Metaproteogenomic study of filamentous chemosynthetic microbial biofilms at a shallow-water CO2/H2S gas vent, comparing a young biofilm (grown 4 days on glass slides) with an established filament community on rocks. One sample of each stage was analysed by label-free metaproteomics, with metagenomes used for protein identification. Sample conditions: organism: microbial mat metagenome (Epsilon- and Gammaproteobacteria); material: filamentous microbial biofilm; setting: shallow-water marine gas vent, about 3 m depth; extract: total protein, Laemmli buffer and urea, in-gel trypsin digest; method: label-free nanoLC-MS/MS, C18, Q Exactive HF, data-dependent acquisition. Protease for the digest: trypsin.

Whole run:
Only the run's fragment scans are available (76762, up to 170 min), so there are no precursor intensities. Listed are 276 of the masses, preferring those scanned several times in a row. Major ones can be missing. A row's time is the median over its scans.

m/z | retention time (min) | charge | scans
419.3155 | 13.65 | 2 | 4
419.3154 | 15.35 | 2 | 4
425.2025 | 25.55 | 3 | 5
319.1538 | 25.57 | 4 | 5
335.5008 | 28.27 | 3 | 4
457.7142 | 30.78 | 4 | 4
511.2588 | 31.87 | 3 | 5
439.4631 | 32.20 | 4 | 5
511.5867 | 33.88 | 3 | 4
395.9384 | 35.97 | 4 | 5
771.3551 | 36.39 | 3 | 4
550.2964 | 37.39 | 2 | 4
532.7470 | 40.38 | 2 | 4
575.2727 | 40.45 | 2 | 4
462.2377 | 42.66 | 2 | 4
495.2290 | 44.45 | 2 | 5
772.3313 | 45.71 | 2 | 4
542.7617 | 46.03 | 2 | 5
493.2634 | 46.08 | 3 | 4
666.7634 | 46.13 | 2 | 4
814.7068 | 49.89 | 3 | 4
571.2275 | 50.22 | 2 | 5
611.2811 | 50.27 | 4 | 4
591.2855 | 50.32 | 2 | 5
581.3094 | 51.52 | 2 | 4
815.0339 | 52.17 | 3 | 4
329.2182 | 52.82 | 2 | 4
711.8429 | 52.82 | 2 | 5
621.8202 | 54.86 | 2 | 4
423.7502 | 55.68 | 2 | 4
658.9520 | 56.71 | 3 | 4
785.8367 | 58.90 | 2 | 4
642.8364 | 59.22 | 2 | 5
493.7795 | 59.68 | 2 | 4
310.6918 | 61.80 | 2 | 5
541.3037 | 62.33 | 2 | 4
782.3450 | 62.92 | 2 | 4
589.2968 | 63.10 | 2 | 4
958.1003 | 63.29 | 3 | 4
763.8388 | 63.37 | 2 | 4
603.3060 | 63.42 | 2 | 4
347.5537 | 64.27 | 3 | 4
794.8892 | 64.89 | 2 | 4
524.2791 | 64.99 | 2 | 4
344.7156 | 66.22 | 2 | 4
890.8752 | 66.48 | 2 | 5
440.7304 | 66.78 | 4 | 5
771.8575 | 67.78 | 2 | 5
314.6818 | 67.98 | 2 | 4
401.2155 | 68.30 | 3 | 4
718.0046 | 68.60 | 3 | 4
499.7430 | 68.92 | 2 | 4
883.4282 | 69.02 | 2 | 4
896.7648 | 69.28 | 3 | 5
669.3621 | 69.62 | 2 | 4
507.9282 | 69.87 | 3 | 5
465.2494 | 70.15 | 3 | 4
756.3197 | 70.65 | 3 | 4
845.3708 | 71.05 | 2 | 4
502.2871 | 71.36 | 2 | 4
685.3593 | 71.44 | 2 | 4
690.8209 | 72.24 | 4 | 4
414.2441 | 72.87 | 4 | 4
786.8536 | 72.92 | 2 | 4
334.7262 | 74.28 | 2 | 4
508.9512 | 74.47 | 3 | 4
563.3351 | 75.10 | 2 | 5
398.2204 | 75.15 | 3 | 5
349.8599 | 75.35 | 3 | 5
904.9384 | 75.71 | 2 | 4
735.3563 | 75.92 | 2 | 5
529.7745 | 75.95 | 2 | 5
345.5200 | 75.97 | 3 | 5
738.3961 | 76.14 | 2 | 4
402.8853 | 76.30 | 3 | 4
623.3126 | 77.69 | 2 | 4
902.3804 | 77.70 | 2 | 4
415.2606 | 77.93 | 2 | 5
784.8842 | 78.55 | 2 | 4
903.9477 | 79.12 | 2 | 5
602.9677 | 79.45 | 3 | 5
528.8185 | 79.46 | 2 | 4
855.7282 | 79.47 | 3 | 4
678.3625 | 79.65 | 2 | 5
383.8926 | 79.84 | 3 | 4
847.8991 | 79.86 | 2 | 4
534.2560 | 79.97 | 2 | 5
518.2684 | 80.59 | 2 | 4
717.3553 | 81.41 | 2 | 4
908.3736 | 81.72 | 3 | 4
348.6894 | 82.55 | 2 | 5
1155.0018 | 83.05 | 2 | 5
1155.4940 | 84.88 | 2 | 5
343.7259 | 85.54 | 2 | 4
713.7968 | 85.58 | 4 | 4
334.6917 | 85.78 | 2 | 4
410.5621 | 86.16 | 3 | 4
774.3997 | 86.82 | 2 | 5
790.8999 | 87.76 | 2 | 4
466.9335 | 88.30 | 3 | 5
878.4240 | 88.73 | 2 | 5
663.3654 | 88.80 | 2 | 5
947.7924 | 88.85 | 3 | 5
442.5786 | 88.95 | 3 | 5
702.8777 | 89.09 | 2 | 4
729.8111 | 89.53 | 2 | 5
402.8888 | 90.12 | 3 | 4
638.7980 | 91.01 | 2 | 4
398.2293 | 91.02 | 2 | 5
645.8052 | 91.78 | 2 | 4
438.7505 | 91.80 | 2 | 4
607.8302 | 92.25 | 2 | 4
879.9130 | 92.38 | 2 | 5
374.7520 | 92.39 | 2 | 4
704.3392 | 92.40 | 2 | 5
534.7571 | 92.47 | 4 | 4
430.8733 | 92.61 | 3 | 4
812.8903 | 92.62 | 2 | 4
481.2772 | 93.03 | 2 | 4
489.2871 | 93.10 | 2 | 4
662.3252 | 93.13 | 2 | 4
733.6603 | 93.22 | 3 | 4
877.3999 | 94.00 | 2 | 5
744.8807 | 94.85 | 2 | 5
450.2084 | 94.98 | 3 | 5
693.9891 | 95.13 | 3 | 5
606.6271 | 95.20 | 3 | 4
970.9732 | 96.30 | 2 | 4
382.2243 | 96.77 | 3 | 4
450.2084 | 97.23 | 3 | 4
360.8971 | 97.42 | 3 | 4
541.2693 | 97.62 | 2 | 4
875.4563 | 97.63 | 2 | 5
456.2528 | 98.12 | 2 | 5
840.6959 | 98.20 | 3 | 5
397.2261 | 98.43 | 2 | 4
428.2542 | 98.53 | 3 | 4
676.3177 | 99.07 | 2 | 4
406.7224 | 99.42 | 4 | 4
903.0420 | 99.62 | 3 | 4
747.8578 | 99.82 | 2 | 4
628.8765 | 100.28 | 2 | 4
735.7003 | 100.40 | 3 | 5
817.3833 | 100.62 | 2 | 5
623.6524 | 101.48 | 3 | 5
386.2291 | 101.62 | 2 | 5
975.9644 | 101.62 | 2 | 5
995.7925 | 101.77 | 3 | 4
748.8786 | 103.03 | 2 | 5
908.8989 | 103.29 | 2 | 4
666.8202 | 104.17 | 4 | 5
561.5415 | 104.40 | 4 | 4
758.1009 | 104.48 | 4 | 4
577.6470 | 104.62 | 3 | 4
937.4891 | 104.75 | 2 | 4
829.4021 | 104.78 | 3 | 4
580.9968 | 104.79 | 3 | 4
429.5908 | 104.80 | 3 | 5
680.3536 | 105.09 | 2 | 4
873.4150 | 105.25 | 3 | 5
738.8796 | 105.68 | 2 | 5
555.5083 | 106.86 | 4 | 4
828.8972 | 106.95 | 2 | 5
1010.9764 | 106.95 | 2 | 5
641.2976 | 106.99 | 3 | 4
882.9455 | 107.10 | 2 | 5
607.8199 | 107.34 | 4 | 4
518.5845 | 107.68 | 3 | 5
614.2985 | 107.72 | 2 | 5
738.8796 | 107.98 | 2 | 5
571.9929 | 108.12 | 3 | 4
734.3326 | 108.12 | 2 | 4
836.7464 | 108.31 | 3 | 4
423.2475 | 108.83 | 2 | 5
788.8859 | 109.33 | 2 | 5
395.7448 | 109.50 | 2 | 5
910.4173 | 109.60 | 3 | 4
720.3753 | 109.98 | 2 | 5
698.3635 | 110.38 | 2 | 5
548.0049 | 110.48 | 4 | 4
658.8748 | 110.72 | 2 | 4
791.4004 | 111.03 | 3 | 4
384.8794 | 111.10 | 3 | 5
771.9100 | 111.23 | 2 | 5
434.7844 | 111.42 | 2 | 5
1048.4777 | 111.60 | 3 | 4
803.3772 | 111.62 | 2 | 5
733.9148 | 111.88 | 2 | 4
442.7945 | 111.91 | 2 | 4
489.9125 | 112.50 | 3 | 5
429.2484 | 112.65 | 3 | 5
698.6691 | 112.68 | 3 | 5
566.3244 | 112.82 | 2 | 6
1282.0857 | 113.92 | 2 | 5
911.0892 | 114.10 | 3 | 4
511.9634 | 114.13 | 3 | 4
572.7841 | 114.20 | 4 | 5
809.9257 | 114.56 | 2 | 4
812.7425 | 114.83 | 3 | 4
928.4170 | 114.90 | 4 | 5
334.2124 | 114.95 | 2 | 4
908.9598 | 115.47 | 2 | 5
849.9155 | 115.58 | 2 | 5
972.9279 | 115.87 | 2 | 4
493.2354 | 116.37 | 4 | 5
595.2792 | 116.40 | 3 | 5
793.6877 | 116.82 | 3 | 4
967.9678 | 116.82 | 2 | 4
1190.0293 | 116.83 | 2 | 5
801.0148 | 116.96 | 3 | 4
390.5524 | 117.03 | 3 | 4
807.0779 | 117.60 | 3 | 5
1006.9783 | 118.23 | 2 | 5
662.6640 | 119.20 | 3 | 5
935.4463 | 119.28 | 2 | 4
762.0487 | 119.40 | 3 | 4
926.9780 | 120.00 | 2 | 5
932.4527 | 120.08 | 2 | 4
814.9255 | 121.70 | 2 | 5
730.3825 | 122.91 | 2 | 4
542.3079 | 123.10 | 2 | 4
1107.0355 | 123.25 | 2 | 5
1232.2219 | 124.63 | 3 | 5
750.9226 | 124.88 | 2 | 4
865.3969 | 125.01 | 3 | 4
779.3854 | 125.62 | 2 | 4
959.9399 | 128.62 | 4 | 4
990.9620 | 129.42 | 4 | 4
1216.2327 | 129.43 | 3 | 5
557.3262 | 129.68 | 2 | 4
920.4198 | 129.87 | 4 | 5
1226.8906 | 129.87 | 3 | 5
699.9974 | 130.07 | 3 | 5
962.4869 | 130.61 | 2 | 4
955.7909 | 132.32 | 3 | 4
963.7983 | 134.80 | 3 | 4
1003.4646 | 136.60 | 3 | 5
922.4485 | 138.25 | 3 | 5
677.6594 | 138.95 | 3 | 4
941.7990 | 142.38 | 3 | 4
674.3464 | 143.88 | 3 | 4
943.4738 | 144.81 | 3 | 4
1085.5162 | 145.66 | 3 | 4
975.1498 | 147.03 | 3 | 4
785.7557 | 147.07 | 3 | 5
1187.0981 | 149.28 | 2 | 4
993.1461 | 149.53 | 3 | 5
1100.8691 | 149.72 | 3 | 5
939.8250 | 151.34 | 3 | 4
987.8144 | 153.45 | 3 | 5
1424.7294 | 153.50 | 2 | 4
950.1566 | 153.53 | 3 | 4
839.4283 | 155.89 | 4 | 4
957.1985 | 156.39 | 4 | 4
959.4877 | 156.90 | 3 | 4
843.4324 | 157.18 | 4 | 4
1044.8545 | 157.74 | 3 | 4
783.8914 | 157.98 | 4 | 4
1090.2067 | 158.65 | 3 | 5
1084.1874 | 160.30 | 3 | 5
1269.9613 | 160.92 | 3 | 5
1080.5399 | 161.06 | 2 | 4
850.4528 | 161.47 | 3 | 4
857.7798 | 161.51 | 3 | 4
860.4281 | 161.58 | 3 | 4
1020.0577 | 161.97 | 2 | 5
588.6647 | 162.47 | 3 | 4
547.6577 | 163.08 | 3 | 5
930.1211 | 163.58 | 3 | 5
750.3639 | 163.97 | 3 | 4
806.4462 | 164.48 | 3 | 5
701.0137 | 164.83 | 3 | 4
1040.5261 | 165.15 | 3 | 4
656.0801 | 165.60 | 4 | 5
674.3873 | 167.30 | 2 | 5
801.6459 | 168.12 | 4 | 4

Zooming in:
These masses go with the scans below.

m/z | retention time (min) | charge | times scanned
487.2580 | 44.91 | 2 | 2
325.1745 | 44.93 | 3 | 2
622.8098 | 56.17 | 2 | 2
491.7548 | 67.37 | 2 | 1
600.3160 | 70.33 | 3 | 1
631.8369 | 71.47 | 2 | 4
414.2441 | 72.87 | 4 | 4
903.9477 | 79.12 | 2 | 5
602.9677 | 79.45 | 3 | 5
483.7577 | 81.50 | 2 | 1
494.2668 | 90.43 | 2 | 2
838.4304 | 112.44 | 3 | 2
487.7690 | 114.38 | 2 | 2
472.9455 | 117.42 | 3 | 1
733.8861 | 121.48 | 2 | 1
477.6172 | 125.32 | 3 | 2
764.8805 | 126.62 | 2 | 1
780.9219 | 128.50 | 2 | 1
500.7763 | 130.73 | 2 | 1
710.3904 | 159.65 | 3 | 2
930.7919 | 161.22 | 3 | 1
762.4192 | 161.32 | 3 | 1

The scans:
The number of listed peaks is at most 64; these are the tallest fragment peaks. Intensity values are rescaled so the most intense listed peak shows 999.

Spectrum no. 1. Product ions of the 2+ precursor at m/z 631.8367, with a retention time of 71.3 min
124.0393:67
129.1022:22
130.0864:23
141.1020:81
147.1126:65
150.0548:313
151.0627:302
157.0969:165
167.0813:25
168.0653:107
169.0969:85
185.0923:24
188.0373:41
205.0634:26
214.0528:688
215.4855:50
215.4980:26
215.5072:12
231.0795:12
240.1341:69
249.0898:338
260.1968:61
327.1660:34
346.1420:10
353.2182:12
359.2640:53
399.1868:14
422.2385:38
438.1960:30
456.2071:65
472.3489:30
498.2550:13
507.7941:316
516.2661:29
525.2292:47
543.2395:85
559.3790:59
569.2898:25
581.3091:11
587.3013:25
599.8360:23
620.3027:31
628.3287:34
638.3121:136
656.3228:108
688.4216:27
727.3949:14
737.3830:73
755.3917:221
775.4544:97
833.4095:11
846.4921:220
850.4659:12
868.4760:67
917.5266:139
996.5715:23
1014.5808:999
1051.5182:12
Likeliest peptide: unknown

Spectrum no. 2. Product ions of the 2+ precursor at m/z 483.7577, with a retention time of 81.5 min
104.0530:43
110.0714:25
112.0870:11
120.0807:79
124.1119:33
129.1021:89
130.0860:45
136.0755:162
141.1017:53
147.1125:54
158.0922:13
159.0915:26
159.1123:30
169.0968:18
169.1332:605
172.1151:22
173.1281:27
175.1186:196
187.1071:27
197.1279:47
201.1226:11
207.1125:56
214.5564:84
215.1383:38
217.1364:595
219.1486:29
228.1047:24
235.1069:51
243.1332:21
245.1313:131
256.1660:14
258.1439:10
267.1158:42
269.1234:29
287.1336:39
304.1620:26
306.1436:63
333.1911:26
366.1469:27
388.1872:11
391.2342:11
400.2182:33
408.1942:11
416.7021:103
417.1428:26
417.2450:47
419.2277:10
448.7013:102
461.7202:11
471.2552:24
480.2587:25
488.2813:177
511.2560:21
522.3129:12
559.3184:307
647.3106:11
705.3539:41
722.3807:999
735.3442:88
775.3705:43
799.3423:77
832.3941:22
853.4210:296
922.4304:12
Likeliest peptide: IMYAALER [99%]
Fragment assignments:
104.0530 imm(M)
112.0870 imm(R-NH3)
136.0755 imm(Y)
158.0922 y1-NH3+
175.1186 y1+
207.1125 internal YA-CO
215.1383 internal LE-CO
217.1364 a2+
235.1069 internal YA
243.1332 internal LE
245.1313 b2+
256.1660 internal AAL
287.1336 y2-NH3+
304.1620 y2+
306.1436 internal YAA
366.1469 internal MYA
400.2182 y3-NH3+
408.1942 b3+
417.2450 y3+
419.2277 internal YAAL
471.2552 y4-NH3+
488.2813 y4+
559.3184 y5+
705.3539 y6-NH3+
722.3807 y6+
853.4210 y7+

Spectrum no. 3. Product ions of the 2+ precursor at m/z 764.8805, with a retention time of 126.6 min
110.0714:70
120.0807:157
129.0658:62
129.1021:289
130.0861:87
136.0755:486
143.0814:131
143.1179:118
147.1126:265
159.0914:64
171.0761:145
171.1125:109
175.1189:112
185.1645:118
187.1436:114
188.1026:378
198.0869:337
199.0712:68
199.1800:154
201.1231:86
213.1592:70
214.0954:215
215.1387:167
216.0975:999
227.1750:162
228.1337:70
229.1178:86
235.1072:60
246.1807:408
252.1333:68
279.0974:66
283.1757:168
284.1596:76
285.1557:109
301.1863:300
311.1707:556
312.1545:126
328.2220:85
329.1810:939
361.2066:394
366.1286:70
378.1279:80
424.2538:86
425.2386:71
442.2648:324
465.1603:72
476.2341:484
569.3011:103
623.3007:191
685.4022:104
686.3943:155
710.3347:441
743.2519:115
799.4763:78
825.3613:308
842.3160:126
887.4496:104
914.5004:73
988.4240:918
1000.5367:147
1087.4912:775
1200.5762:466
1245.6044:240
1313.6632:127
Likeliest peptide: NTLLVYDSFN[+0.9840]DVK [99%]
Fragment assignments:
120.0807 imm(F)
129.1021 y1-H2O+
130.0861 y1-NH3+
136.0755 imm(Y)
147.1126 y1+
185.1645 internal LV-CO
187.1436 internal TL-CO
188.1026 a2+
198.0869 b2-H2O+
199.0712 b2-NH3+
199.1800 internal LL-CO
213.1592 internal LV
215.1387 internal TL
216.0975 b2+
227.1750 internal LL
235.1072 internal SF
246.1807 y2+
279.0974 internal YD
301.1863 a3+
311.1707 b3-H2O+
312.1545 b3-NH3+
328.2220 internal TLL
329.1810 b3+
361.2066 y3+
366.1286 internal YDS
378.1279 internal FN[+0.9840]D
424.2538 b4-H2O+
425.2386 b4-NH3+
442.2648 b4+
465.1603 internal DSFN[+0.9840]
476.2341 y4+
623.3007 y5+
710.3347 y6+
825.3613 y7+
988.4240 y8+
1087.4912 y9+
1200.5762 y10+
1313.6632 y11+

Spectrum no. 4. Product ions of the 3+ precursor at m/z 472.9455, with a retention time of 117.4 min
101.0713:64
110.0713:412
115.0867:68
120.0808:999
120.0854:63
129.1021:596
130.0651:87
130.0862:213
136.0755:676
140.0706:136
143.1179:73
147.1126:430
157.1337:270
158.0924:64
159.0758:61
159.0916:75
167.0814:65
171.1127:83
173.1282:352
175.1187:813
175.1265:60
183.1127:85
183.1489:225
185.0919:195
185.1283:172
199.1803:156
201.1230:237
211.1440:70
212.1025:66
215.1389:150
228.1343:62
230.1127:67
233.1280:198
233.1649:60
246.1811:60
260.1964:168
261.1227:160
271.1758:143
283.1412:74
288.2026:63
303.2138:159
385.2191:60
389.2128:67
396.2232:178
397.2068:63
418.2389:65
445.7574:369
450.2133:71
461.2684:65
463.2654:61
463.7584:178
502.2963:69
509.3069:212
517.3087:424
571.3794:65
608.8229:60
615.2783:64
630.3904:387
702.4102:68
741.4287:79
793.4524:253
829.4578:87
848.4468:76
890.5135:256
Likeliest peptide: QTALIPYIVDRK [99%]
Fragment assignments:
101.0713 a1+
129.1021 y1-H2O+
130.0862 y1-NH3+
136.0755 imm(Y)
147.1126 y1+
212.1025 b2-H2O+
230.1127 b2+
283.1412 b3-H2O+
303.2138 y2+
396.2232 b4-H2O+
397.2068 b4-NH3+
418.2389 y3+
445.7574 y7++
502.2963 y8++
509.3069 b5-H2O+
517.3087 y4+
630.3904 y5+
793.4524 y6+
890.5135 y7+

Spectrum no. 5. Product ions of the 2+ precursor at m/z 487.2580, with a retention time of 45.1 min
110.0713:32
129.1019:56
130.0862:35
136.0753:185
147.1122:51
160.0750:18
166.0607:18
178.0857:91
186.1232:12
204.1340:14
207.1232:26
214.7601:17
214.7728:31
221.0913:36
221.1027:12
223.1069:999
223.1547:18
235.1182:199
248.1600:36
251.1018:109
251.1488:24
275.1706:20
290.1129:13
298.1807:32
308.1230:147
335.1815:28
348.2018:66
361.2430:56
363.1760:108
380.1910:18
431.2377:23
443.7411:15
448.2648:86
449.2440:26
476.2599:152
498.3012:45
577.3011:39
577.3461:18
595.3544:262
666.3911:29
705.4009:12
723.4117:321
Likeliest peptide: SYGAPHITK [99%]
Fragment assignments:
110.0713 imm(H)
129.1019 y1-H2O+
130.0862 y1-NH3+
136.0753 imm(Y)
147.1122 y1+
207.1232 internal PH-CO
221.0913 internal YG
223.1069 a2+
223.1547 internal HI-CO
235.1182 internal PH
248.1600 y2+
251.1018 b2+
251.1488 internal HI
290.1129 b3-H2O+
298.1807 y5++
308.1230 b3+
348.2018 internal PHI
361.2430 y3+
363.1760 internal GAPH
443.7411 y8++
498.3012 y4+
577.3461 y5-H2O+
595.3544 y5+
666.3911 y6+
705.4009 y7-H2O+
723.4117 y7+

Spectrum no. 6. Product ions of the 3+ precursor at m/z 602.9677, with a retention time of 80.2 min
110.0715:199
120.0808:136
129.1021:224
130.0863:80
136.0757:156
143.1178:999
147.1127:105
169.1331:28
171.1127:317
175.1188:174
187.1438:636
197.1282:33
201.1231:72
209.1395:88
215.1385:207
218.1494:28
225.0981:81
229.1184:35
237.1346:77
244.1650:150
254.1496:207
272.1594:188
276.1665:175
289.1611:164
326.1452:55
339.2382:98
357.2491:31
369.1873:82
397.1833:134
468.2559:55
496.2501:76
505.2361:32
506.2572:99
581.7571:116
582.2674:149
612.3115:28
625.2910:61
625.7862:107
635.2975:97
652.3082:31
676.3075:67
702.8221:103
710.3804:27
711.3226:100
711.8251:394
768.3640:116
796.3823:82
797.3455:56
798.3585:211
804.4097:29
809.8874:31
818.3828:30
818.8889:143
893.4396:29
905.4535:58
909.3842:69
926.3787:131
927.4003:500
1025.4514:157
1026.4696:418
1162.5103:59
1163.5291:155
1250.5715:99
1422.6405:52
Likeliest peptide: GITIATSHVEYETETR [99%]
Fragment assignments:
110.0715 imm(H)
136.0757 imm(Y)
143.1178 a2+
171.1127 b2+
175.1188 y1+
187.1438 internal IT-CO
197.1282 internal IT-H2O
201.1231 internal VE-CO
209.1395 internal HV-CO
215.1385 internal IT
225.0981 internal SH
229.1184 internal VE
237.1346 internal HV
244.1650 a3+
254.1496 b3-H2O+
272.1594 b3+
276.1665 y2+
326.1452 internal TSH
397.1833 internal ATSH
506.2572 y4+
582.2674 y9++
625.7862 y10++
635.2975 y5+
676.3075 y11++
702.8221 y12-H2O++
711.8251 y12++
768.3640 y13++
798.3585 y6+
809.8874 y14-H2O++
818.8889 y14++
909.3842 y7-H2O+
927.4003 y7+
1026.4696 y8+
1163.5291 y9+
1250.5715 y10+
1422.6405 y12+

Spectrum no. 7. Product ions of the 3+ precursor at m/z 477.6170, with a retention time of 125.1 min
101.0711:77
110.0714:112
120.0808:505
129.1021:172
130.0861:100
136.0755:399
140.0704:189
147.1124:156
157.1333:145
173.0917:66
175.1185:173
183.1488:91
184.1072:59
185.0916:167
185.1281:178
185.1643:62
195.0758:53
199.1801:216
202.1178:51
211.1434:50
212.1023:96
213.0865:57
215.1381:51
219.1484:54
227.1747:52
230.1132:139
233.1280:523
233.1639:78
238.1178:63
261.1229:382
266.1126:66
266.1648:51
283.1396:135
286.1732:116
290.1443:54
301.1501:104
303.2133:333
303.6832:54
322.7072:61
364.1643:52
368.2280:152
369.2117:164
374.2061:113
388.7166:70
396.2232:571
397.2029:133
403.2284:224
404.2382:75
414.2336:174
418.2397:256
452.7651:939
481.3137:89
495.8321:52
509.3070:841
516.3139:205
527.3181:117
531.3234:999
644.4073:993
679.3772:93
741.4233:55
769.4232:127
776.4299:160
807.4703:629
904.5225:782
Likeliest peptide: no peptide assigned

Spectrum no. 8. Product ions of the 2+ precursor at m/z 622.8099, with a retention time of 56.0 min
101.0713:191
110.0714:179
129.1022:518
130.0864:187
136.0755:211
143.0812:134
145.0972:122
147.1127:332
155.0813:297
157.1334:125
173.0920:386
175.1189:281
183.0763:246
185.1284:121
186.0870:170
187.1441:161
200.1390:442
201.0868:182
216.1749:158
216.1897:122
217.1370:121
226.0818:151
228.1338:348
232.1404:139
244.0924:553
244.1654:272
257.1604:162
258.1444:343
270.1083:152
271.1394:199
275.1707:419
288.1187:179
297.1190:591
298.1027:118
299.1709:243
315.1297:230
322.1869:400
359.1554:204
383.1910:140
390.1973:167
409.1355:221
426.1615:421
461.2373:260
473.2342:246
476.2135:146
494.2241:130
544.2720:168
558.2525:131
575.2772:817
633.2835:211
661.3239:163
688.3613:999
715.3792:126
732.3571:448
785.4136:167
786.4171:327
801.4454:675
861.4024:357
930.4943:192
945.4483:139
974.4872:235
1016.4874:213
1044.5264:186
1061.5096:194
Likeliest peptide: EANELLNADQK [99%]
Fragment assignments:
101.0713 imm(Q)
129.1022 y1-H2O+
130.0864 y1-NH3+
147.1127 y1+
173.0920 a2+
183.0763 b2-H2O+
186.0870 internal AN
200.1390 internal LN-CO
201.0868 b2+
226.0818 internal NE-H2O
228.1338 internal LN
244.0924 internal NE
257.1604 y2-H2O+
258.1444 y2-NH3+
275.1707 y2+
297.1190 b3-H2O+
298.1027 b3-NH3+
299.1709 internal LNA
315.1297 b3+
390.1973 y3+
426.1615 b4-H2O+
461.2373 y4+
558.2525 y5-NH3+
575.2772 y5+
688.3613 y6+
801.4454 y7+
930.4943 y8+
1044.5264 y9+

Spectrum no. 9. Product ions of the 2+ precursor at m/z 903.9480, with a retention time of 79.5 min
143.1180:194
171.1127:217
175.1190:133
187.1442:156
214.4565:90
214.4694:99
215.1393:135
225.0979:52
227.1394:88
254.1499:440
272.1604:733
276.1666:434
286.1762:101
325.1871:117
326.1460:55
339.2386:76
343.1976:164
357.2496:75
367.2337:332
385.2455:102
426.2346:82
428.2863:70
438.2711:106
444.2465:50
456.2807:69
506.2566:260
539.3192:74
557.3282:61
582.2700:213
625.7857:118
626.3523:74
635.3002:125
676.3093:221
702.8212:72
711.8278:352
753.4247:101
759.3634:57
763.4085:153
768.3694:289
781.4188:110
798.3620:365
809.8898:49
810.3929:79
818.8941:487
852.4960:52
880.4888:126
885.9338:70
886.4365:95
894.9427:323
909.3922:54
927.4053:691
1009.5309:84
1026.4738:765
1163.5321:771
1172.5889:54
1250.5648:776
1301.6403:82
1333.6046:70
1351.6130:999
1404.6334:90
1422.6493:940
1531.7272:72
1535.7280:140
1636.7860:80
Same neutral mass as scan 6, in a different charge state. The peaks in common include scan 6's y9++, y10+, y10++, y11++, y12+, y12++, y13++ and y14++.
Likeliest peptide: GITIATSHVEYETETR [99%]
Fragment assignments:
143.1180 a2+
171.1127 b2+
175.1190 y1+
187.1442 internal IT-CO
215.1393 internal IT
225.0979 internal SH
254.1499 b3-H2O+
272.1604 b3+
276.1666 y2+
286.1762 internal TIA
326.1460 internal TSH
357.2496 a4+
367.2337 b4-H2O+
385.2455 b4+
428.2863 a5+
438.2711 b5-H2O+
456.2807 b5+
506.2566 y4+
539.3192 b6-H2O+
557.3282 b6+
582.2700 y9++
625.7857 y10++
626.3523 b7-H2O+
635.3002 y5+
676.3093 y11++
702.8212 y12-H2O++
711.8278 y12++
753.4247 a8+
759.3634 y13-H2O++
763.4085 b8-H2O+
768.3694 y13++
781.4188 b8+
798.3620 y6+
809.8898 y14-H2O++
810.3929 y14-H2O++ iso1
818.8941 y14++
852.4960 a9+
880.4888 b9+
894.9427 prec-H2O++
909.3922 y7-H2O+
927.4053 y7+
1009.5309 b10+
1026.4738 y8+
1163.5321 y9+
1172.5889 b11+
1250.5648 y10+
1301.6403 b12+
1333.6046 y11-H2O+
1351.6130 y11+
1404.6334 y12-H2O+
1422.6493 y12+
1531.7272 b14+
1535.7280 y13+
1636.7860 y14+

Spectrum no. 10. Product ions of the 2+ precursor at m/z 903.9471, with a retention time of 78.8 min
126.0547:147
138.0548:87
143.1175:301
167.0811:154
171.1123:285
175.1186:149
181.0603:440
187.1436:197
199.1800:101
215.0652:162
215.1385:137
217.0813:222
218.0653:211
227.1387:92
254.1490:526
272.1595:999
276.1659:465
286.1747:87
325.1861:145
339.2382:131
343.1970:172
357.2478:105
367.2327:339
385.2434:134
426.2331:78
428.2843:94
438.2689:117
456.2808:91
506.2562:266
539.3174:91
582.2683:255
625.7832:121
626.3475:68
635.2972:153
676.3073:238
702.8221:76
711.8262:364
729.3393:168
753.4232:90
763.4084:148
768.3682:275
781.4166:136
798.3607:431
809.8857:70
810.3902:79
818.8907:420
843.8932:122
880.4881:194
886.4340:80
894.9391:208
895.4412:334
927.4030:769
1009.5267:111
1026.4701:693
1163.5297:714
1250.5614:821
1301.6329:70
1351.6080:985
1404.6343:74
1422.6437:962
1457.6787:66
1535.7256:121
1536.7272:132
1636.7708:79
The same neutral mass as scan 6, at another charge. The peaks in common include scan 6's y9++, y10+, y10++, y11++, y12+, y12++, y13++ and y14++.
Likeliest peptide: GITIATSHVEYETETR [99%]
Fragment assignments:
143.1175 a2+
171.1123 b2+
175.1186 y1+
187.1436 internal IT-CO
215.1385 internal IT
254.1490 b3-H2O+
272.1595 b3+
276.1659 y2+
286.1747 internal TIA
357.2478 a4+
367.2327 b4-H2O+
385.2434 b4+
428.2843 a5+
438.2689 b5-H2O+
456.2808 b5+
506.2562 y4+
539.3174 b6-H2O+
582.2683 y9++
625.7832 y10++
626.3475 b7-H2O+
635.2972 y5+
676.3073 y11++
702.8221 y12-H2O++
711.8262 y12++
753.4232 a8+
763.4084 b8-H2O+
768.3682 y13++
781.4166 b8+
798.3607 y6+
809.8857 y14-H2O++
810.3902 y14-H2O++ iso1
818.8907 y14++
880.4881 b9+
894.9391 prec-H2O++
895.4412 prec-H2O++ iso1
927.4030 y7+
1009.5267 b10+
1026.4701 y8+
1163.5297 y9+
1250.5614 y10+
1301.6329 b12+
1351.6080 y11+
1404.6343 y12-H2O+
1422.6437 y12+
1535.7256 y13+
1536.7272 y13+ iso1
1636.7708 y14+

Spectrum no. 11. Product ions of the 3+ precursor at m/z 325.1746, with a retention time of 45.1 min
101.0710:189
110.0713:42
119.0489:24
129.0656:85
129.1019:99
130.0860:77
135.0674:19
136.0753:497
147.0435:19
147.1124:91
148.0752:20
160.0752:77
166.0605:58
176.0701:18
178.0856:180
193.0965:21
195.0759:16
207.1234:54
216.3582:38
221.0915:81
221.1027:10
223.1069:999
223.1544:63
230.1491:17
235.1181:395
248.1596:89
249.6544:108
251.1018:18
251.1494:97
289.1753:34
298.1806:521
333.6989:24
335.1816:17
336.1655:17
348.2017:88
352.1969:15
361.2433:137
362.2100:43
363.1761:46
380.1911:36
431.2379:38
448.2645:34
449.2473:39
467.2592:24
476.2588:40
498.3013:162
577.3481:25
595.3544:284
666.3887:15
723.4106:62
Same neutral mass as scan 5, at another charge and at about the same time. The peaks in common include scan 5's y1+, y2+, y3+, y4+, y5+, y5++, y6+ and y7+.
Likeliest peptide: SYGAPHITK [99%]
Fragment assignments:
101.0710 internal GA-CO
110.0713 imm(H)
129.0656 internal GA
129.1019 y1-H2O+
130.0860 y1-NH3+
136.0753 imm(Y)
147.1124 y1+
193.0965 internal YG-CO
207.1234 internal PH-CO
221.0915 internal YG
223.1069 a2+
223.1544 internal HI-CO
230.1491 y2-H2O+
235.1181 internal PH
248.1596 y2+
249.6544 y4++
251.1018 b2+
251.1494 internal HI
289.1753 y5-H2O++
298.1806 y5++
333.6989 y6++
348.2017 internal PHI
352.1969 internal HIT
361.2433 y3+
362.2100 y7++
363.1761 internal GAPH
449.2473 internal PHIT
498.3013 y4+
577.3481 y5-H2O+
595.3544 y5+
666.3887 y6+
723.4106 y7+

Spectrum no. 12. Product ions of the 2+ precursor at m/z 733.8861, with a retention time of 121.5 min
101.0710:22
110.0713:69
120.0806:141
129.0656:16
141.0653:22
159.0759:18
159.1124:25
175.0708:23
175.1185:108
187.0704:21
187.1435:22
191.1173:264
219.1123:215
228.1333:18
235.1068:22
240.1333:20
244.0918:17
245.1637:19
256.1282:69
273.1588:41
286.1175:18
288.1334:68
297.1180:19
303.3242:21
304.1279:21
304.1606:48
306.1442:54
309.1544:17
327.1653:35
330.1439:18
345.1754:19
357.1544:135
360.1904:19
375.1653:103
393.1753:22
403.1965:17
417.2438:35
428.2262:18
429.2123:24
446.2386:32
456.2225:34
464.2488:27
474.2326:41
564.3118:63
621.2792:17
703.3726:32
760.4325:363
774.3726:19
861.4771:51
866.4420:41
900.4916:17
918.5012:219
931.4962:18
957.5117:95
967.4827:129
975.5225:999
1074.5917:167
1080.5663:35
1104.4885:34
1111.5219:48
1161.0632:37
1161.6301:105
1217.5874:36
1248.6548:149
Likeliest peptide: AFSSVGGTPVFIER [99%]
Fragment assignments:
120.0806 imm(F)
141.0653 internal GT-H2O
159.0759 internal GT
175.0708 internal SS
175.1185 y1+
191.1173 a2+
219.1123 b2+
235.1068 internal FS
256.1282 internal GTP
288.1334 b3-H2O+
304.1606 y2+
306.1442 b3+
375.1653 b4-H2O+
393.1753 b4+
417.2438 y3+
474.2326 b5-H2O+
564.3118 y4+
760.4325 y6+
861.4771 y7+
900.4916 y8-H2O+
918.5012 y8+
957.5117 y9-H2O+
975.5225 y9+
1074.5917 y10+
1161.6301 y11+
1248.6548 y12+

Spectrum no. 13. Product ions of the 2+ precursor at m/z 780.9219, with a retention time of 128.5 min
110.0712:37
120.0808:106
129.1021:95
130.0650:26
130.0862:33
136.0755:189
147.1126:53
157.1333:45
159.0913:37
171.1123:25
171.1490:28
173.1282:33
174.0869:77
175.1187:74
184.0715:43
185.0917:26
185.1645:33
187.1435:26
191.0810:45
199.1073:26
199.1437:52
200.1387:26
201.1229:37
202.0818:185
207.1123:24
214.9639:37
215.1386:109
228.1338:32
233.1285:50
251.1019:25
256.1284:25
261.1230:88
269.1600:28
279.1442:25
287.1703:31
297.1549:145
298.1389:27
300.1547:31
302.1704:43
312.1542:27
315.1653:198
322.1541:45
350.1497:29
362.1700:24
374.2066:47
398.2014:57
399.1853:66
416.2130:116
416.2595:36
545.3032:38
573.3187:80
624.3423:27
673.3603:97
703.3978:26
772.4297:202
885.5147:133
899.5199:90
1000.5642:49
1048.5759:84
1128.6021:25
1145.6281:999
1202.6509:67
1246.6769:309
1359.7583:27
Likeliest peptide: NSITPYIVQEIQR [99%]
Fragment assignments:
136.0755 imm(Y)
171.1123 internal TP-CO
173.1282 internal SI-CO
174.0869 a2+
175.1187 y1+
184.0715 b2-H2O+
187.1435 internal IT-CO
199.1073 internal TP
200.1387 internal VQ-CO
201.1229 internal SI
202.0818 b2+
215.1386 internal IT
228.1338 internal VQ
233.1285 internal PY-CO
261.1230 internal PY
287.1703 a3+
297.1549 b3-H2O+
298.1389 b3-NH3+
302.1704 internal SIT
315.1653 b3+
362.1700 internal TPY
374.2066 internal PYI
398.2014 b4-H2O+
399.1853 b4-NH3+
416.2130 b4+
416.2595 y3+
545.3032 y4+
573.3187 y9++
673.3603 y5+
772.4297 y6+
885.5147 y7+
1048.5759 y8+
1128.6021 y9-NH3+
1145.6281 y9+
1246.6769 y10+
1359.7583 y11+

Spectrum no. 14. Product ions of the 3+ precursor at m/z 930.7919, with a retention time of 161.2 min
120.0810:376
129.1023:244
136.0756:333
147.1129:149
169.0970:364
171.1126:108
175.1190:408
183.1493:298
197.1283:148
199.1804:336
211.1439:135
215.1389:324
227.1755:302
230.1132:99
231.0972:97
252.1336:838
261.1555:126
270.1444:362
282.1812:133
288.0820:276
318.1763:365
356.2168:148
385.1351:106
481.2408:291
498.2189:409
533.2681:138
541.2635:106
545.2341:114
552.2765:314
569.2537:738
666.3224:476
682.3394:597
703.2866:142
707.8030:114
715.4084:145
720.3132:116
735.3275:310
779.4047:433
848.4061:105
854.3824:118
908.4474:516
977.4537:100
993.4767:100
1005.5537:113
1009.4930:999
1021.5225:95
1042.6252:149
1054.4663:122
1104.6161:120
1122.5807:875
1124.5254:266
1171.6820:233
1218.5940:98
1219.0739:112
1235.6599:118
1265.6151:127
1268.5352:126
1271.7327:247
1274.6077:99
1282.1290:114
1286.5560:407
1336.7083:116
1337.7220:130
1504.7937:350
Likeliest peptide: NGDPISINGEAMSPATILTELNAYGNK [99%]
Fragment assignments:
129.1023 y1-H2O+
136.0756 imm(Y)
147.1129 y1+
252.1336 internal PAT-H2O
261.1555 y2+
270.1444 internal PAT
318.1763 y3+
481.2408 y4+
552.2765 y5+
666.3224 y6+
779.4047 y7+
908.4474 y8+
1009.4930 y9+
1122.5807 y10+
1235.6599 y11+
1286.5560 b13+
1336.7083 y12+
1337.7220 y12+ iso1
1504.7937 y14+

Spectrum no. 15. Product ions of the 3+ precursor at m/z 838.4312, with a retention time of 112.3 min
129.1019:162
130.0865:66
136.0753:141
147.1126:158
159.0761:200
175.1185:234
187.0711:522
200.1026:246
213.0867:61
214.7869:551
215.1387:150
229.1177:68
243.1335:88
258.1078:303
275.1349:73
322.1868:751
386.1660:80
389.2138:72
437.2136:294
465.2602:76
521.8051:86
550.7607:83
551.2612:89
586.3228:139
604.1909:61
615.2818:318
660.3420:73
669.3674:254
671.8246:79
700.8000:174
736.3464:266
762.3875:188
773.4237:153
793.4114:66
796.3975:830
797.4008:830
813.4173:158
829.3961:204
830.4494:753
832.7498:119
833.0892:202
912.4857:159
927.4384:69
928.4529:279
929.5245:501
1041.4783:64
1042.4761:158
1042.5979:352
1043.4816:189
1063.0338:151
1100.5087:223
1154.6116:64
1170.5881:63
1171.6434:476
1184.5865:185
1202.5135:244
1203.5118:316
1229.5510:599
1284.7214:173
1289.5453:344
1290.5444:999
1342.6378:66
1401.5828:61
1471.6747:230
Likeliest peptide: IDRGT[+27.9949]VC[+57.0215]IGNEVEIVGIRDNQK [35%]
Fragment assignments:
129.1019 y1-H2O+
130.0865 y1-NH3+
147.1126 y1+
229.1177 b2+
389.2138 y3+
465.2602 y8++
521.8051 y9++
586.3228 y10++
660.3420 y5+
671.8246 b12++
736.3464 b13++
762.3875 y20+++
773.4237 y6+
813.4173 y7-NH3+
830.4494 y7+
832.7498 prec-NH3+++
833.0892 prec-NH3+++ iso1
912.4857 y8-NH3+
929.5245 y8+
1042.5979 y9+
1063.0338 b19++
1154.6116 y10-NH3+
1171.6434 y10+
1342.6378 b12+
1471.6747 b13+

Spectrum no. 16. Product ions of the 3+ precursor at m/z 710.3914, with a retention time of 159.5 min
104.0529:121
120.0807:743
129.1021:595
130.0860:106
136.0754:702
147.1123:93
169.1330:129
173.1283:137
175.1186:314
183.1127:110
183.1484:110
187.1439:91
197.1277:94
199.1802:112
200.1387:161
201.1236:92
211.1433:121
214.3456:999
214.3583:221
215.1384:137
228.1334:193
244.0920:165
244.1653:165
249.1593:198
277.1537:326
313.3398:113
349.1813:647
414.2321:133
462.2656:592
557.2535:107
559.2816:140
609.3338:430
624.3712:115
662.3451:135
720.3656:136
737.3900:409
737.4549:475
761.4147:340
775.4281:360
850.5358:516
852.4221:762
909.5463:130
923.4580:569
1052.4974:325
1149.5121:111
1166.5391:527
Likeliest peptide: AKVDPILLLNEADQFLSSR [99%]
Fragment assignments:
120.0807 imm(F)
173.1283 internal LS-CO
175.1186 y1+
183.1127 b2-NH3+
183.1484 internal PI-CO
200.1387 b2+
201.1236 internal LS
211.1433 internal PI
228.1334 internal LN
244.0920 internal NE
349.1813 y3+
414.2321 b4+
462.2656 y4+
609.3338 y5+
624.3712 b6+
720.3656 y6-NH3+
737.3900 y6+
737.4549 b7+
850.5358 b8+
852.4221 y7+
923.4580 y8+
1052.4974 y9+
1149.5121 y10-NH3+
1166.5391 y10+

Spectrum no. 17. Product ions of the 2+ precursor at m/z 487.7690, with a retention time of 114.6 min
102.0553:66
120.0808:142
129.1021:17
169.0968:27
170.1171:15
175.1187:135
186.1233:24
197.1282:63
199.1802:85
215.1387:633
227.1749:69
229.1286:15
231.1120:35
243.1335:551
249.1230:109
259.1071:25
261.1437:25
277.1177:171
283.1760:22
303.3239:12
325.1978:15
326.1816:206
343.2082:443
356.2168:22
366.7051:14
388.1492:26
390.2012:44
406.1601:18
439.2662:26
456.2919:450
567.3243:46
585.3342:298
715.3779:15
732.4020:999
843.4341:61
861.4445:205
Likeliest peptide: LEFEIPAR [99%]
Fragment assignments:
102.0553 imm(E)
120.0808 imm(F)
169.0968 internal PA
175.1187 y1+
215.1387 a2+
229.1286 y2-NH3+
243.1335 b2+
249.1230 internal EF-CO
259.1071 internal EF-H2O
277.1177 internal EF
325.1978 y3-H2O+
326.1816 y3-NH3+
343.2082 y3+
366.7051 y6++
388.1492 internal EFE-H2O
390.2012 b3+
406.1601 internal EFE
439.2662 y4-NH3+
456.2919 y4+
567.3243 y5-H2O+
585.3342 y5+
715.3779 y6-NH3+
732.4020 y6+
843.4341 y7-H2O+
861.4445 y7+

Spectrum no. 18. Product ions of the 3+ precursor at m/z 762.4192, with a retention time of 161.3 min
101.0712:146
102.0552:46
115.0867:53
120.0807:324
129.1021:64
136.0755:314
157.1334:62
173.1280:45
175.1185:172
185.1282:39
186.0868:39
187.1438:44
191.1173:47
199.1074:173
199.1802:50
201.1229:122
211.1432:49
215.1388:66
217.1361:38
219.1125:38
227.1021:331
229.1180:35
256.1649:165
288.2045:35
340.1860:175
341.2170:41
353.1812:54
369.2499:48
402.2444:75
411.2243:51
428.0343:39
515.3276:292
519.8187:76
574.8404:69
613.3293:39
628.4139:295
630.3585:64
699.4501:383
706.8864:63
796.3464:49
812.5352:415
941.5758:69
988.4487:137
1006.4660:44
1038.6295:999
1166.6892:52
Likeliest peptide: no confident match

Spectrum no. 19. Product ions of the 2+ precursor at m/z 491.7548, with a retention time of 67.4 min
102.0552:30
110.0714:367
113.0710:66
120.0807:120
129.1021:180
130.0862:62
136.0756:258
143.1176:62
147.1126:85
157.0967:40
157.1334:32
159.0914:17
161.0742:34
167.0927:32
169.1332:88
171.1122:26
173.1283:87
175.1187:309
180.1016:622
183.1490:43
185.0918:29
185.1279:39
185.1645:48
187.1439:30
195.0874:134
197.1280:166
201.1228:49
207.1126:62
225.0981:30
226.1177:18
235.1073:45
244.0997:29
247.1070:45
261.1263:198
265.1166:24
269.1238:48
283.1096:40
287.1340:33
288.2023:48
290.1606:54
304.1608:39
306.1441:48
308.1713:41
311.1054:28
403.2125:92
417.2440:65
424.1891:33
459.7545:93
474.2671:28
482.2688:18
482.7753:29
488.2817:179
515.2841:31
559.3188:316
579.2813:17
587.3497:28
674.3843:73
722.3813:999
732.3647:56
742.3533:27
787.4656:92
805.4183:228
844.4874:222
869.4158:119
Relative to scan 2, this peptide measures about 15.99 Da heavier. The peaks in common include that scan's y1+, y2+, y3+, y4+, y5+ and y6+. Shifted by that mass: that scan's b2+ to 261.1263, b3+ to 424.1891, y7+ to 869.4158.
Likeliest peptide: IM[+15.9949]YAALER [99%]
Fragment assignments:
102.0552 imm(E)
136.0756 imm(Y)
175.1187 y1+
197.1280 b2-CH4SO+
261.1263 b2+
287.1340 y2-NH3+
304.1608 y2+
306.1441 internal YAA
417.2440 y3+
424.1891 b3+
459.7545 prec-CH4SO++
488.2817 y4+
559.3188 y5+
722.3813 y6+
805.4183 y7-CH4SO+
869.4158 y7+

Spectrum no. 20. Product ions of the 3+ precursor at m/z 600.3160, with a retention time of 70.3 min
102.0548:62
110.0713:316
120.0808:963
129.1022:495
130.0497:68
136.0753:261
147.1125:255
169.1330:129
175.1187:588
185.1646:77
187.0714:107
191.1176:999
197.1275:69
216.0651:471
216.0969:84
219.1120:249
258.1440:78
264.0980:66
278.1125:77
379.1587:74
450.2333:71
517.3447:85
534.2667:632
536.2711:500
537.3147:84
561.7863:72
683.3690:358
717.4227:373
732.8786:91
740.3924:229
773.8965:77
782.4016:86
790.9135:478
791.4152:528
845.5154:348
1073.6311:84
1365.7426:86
Likeliest peptide: AFTNYEEVKAETIKR [99%]
Fragment assignments:
102.0548 imm(E)
120.0808 imm(F)
136.0753 imm(Y)
175.1187 y1+
191.1176 a2+
216.0969 internal TN
219.1120 b2+
278.1125 internal NY
379.1587 internal TNY
517.3447 y4+
537.3147 y9++
683.3690 y11++
717.4227 y6+
740.3924 y12++
782.4016 y13-NH3++
790.9135 y13++
791.4152 y13++ iso1
845.5154 y7+
1073.6311 y9+
1365.7426 y11+

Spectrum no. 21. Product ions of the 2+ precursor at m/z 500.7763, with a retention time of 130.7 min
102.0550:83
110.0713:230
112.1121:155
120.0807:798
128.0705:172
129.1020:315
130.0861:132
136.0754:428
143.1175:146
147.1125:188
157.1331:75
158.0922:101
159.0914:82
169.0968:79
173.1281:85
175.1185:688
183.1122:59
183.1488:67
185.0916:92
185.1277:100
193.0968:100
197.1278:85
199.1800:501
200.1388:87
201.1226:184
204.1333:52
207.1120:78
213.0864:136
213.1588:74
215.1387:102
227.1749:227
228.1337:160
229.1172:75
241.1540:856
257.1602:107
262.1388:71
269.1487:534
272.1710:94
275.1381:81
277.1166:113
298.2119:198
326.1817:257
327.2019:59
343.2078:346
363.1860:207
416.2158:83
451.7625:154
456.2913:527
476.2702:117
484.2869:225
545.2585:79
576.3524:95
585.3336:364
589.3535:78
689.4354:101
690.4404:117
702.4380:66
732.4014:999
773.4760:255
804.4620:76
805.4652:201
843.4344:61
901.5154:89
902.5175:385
Compared with scan 17, this peptide measures about 26.01 Da heavier. Shared peaks include scan 17's y1+, y3+, y4+, y5+ and y6+. Shifted by that mass: that scan's b2+ to 269.1487, b3+ to 416.2158.
Likeliest peptide: [+26.0157]-LEFEIPAR [85%]
Fragment assignments:
102.0550 imm(E)
112.1121 a1+
120.0807 imm(F)
158.0922 y1-NH3+
169.0968 internal PA
175.1185 y1+
241.1540 a2+
269.1487 b2+
277.1166 internal EF
326.1817 y3-NH3+
343.2078 y3+
416.2158 b3+
456.2913 y4+
545.2585 b4+
585.3336 y5+
732.4014 y6+
843.4344 y7-H2O+

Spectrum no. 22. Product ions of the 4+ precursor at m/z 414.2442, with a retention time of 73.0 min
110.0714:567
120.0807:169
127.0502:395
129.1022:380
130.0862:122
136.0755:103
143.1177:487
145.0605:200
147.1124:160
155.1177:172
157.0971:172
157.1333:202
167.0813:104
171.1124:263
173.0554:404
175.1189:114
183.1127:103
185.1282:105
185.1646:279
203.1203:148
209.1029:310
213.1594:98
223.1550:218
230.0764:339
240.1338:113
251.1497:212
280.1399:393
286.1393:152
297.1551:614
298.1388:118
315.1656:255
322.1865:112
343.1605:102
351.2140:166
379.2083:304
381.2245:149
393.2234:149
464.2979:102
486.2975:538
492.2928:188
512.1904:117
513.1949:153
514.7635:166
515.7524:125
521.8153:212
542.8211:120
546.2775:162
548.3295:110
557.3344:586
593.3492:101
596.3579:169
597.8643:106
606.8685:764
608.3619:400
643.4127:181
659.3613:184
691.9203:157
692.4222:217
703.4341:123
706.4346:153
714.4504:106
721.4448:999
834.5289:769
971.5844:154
Likeliest peptide: VGDGLVAAHIIARPHK [99%]
Fragment assignments:
110.0714 imm(H)
129.1022 a2+
130.0862 y1-NH3+
147.1124 y1+
157.0971 b2+
230.0764 internal GDG
280.1399 internal AAH
286.1393 internal DGL
322.1865 internal AHI
343.1605 internal GDGL
379.2083 internal VAAH
381.2245 y3+
393.2234 internal AAHI
486.2975 y8++
521.8153 y9++
557.3344 y10++
606.8685 y11++
608.3619 y5+
691.9203 y13++
692.4222 y13++ iso1
721.4448 y6+
834.5289 y7+
971.5844 y8+

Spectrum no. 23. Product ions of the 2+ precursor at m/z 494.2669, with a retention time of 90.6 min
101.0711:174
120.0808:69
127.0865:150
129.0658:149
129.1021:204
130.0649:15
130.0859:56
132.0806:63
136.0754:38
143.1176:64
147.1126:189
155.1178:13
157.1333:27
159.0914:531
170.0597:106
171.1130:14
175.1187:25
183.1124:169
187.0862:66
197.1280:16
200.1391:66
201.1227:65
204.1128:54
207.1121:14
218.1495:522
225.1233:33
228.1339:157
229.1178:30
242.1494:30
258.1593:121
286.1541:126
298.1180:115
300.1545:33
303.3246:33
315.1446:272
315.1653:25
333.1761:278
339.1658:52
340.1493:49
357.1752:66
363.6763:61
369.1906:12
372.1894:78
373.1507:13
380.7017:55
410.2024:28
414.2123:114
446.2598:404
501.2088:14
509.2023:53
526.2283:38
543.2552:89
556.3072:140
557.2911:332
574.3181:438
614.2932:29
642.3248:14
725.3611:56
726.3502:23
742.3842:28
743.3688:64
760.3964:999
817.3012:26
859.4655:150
Likeliest peptide: GAVWQLDAK [99%]
Fragment assignments:
101.0711 a2+
129.0658 b2+
129.1021 y1-H2O+
130.0859 y1-NH3+
143.1176 internal AV-CO
147.1126 y1+
159.0914 imm(W)
171.1130 internal AV
200.1391 a3+
201.1227 y2-NH3+
218.1495 y2+
228.1339 b3+
229.1178 internal LD
242.1494 internal QL
258.1593 internal VW-CO
286.1541 internal VW
300.1545 internal LDA
315.1446 internal WQ
315.1653 y3-H2O+
333.1761 y3+
357.1752 internal QLD
372.1894 y6-NH3++
380.7017 y6++
414.2123 b4+
446.2598 y4+
543.2552 internal WQLD
556.3072 y5-H2O+
557.2911 y5-NH3+
574.3181 y5+
742.3842 y6-H2O+
743.3688 y6-NH3+
760.3964 y6+
859.4655 y7+

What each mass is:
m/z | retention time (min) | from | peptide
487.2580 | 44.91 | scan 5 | SYGAPHITK
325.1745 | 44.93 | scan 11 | SYGAPHITK
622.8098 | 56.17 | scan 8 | EANELLNADQK
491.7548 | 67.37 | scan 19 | IM[+15.9949]YAALER
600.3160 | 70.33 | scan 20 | AFTNYEEVKAETIKR
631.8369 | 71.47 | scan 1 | unknown
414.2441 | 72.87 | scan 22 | VGDGLVAAHIIARPHK
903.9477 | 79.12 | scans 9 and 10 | GITIATSHVEYETETR
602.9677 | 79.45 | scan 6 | GITIATSHVEYETETR
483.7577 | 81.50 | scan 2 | IMYAALER
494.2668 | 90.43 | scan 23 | GAVWQLDAK
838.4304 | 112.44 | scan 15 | IDRGT[+27.9949]VC[+57.0215]IGNEVEIVGIRDNQK (only a guess)
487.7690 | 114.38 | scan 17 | LEFEIPAR
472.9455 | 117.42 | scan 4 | QTALIPYIVDRK
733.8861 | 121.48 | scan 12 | AFSSVGGTPVFIER
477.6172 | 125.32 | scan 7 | unknown
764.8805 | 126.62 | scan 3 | NTLLVYDSFN[+0.9840]DVK
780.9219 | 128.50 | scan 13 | NSITPYIVQEIQR
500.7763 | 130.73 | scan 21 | [+26.0157]-LEFEIPAR
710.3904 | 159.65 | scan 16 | AKVDPILLLNEADQFLSSR
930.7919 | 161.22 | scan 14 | NGDPISINGEAMSPATILTELNAYGNK
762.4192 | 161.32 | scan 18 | unknown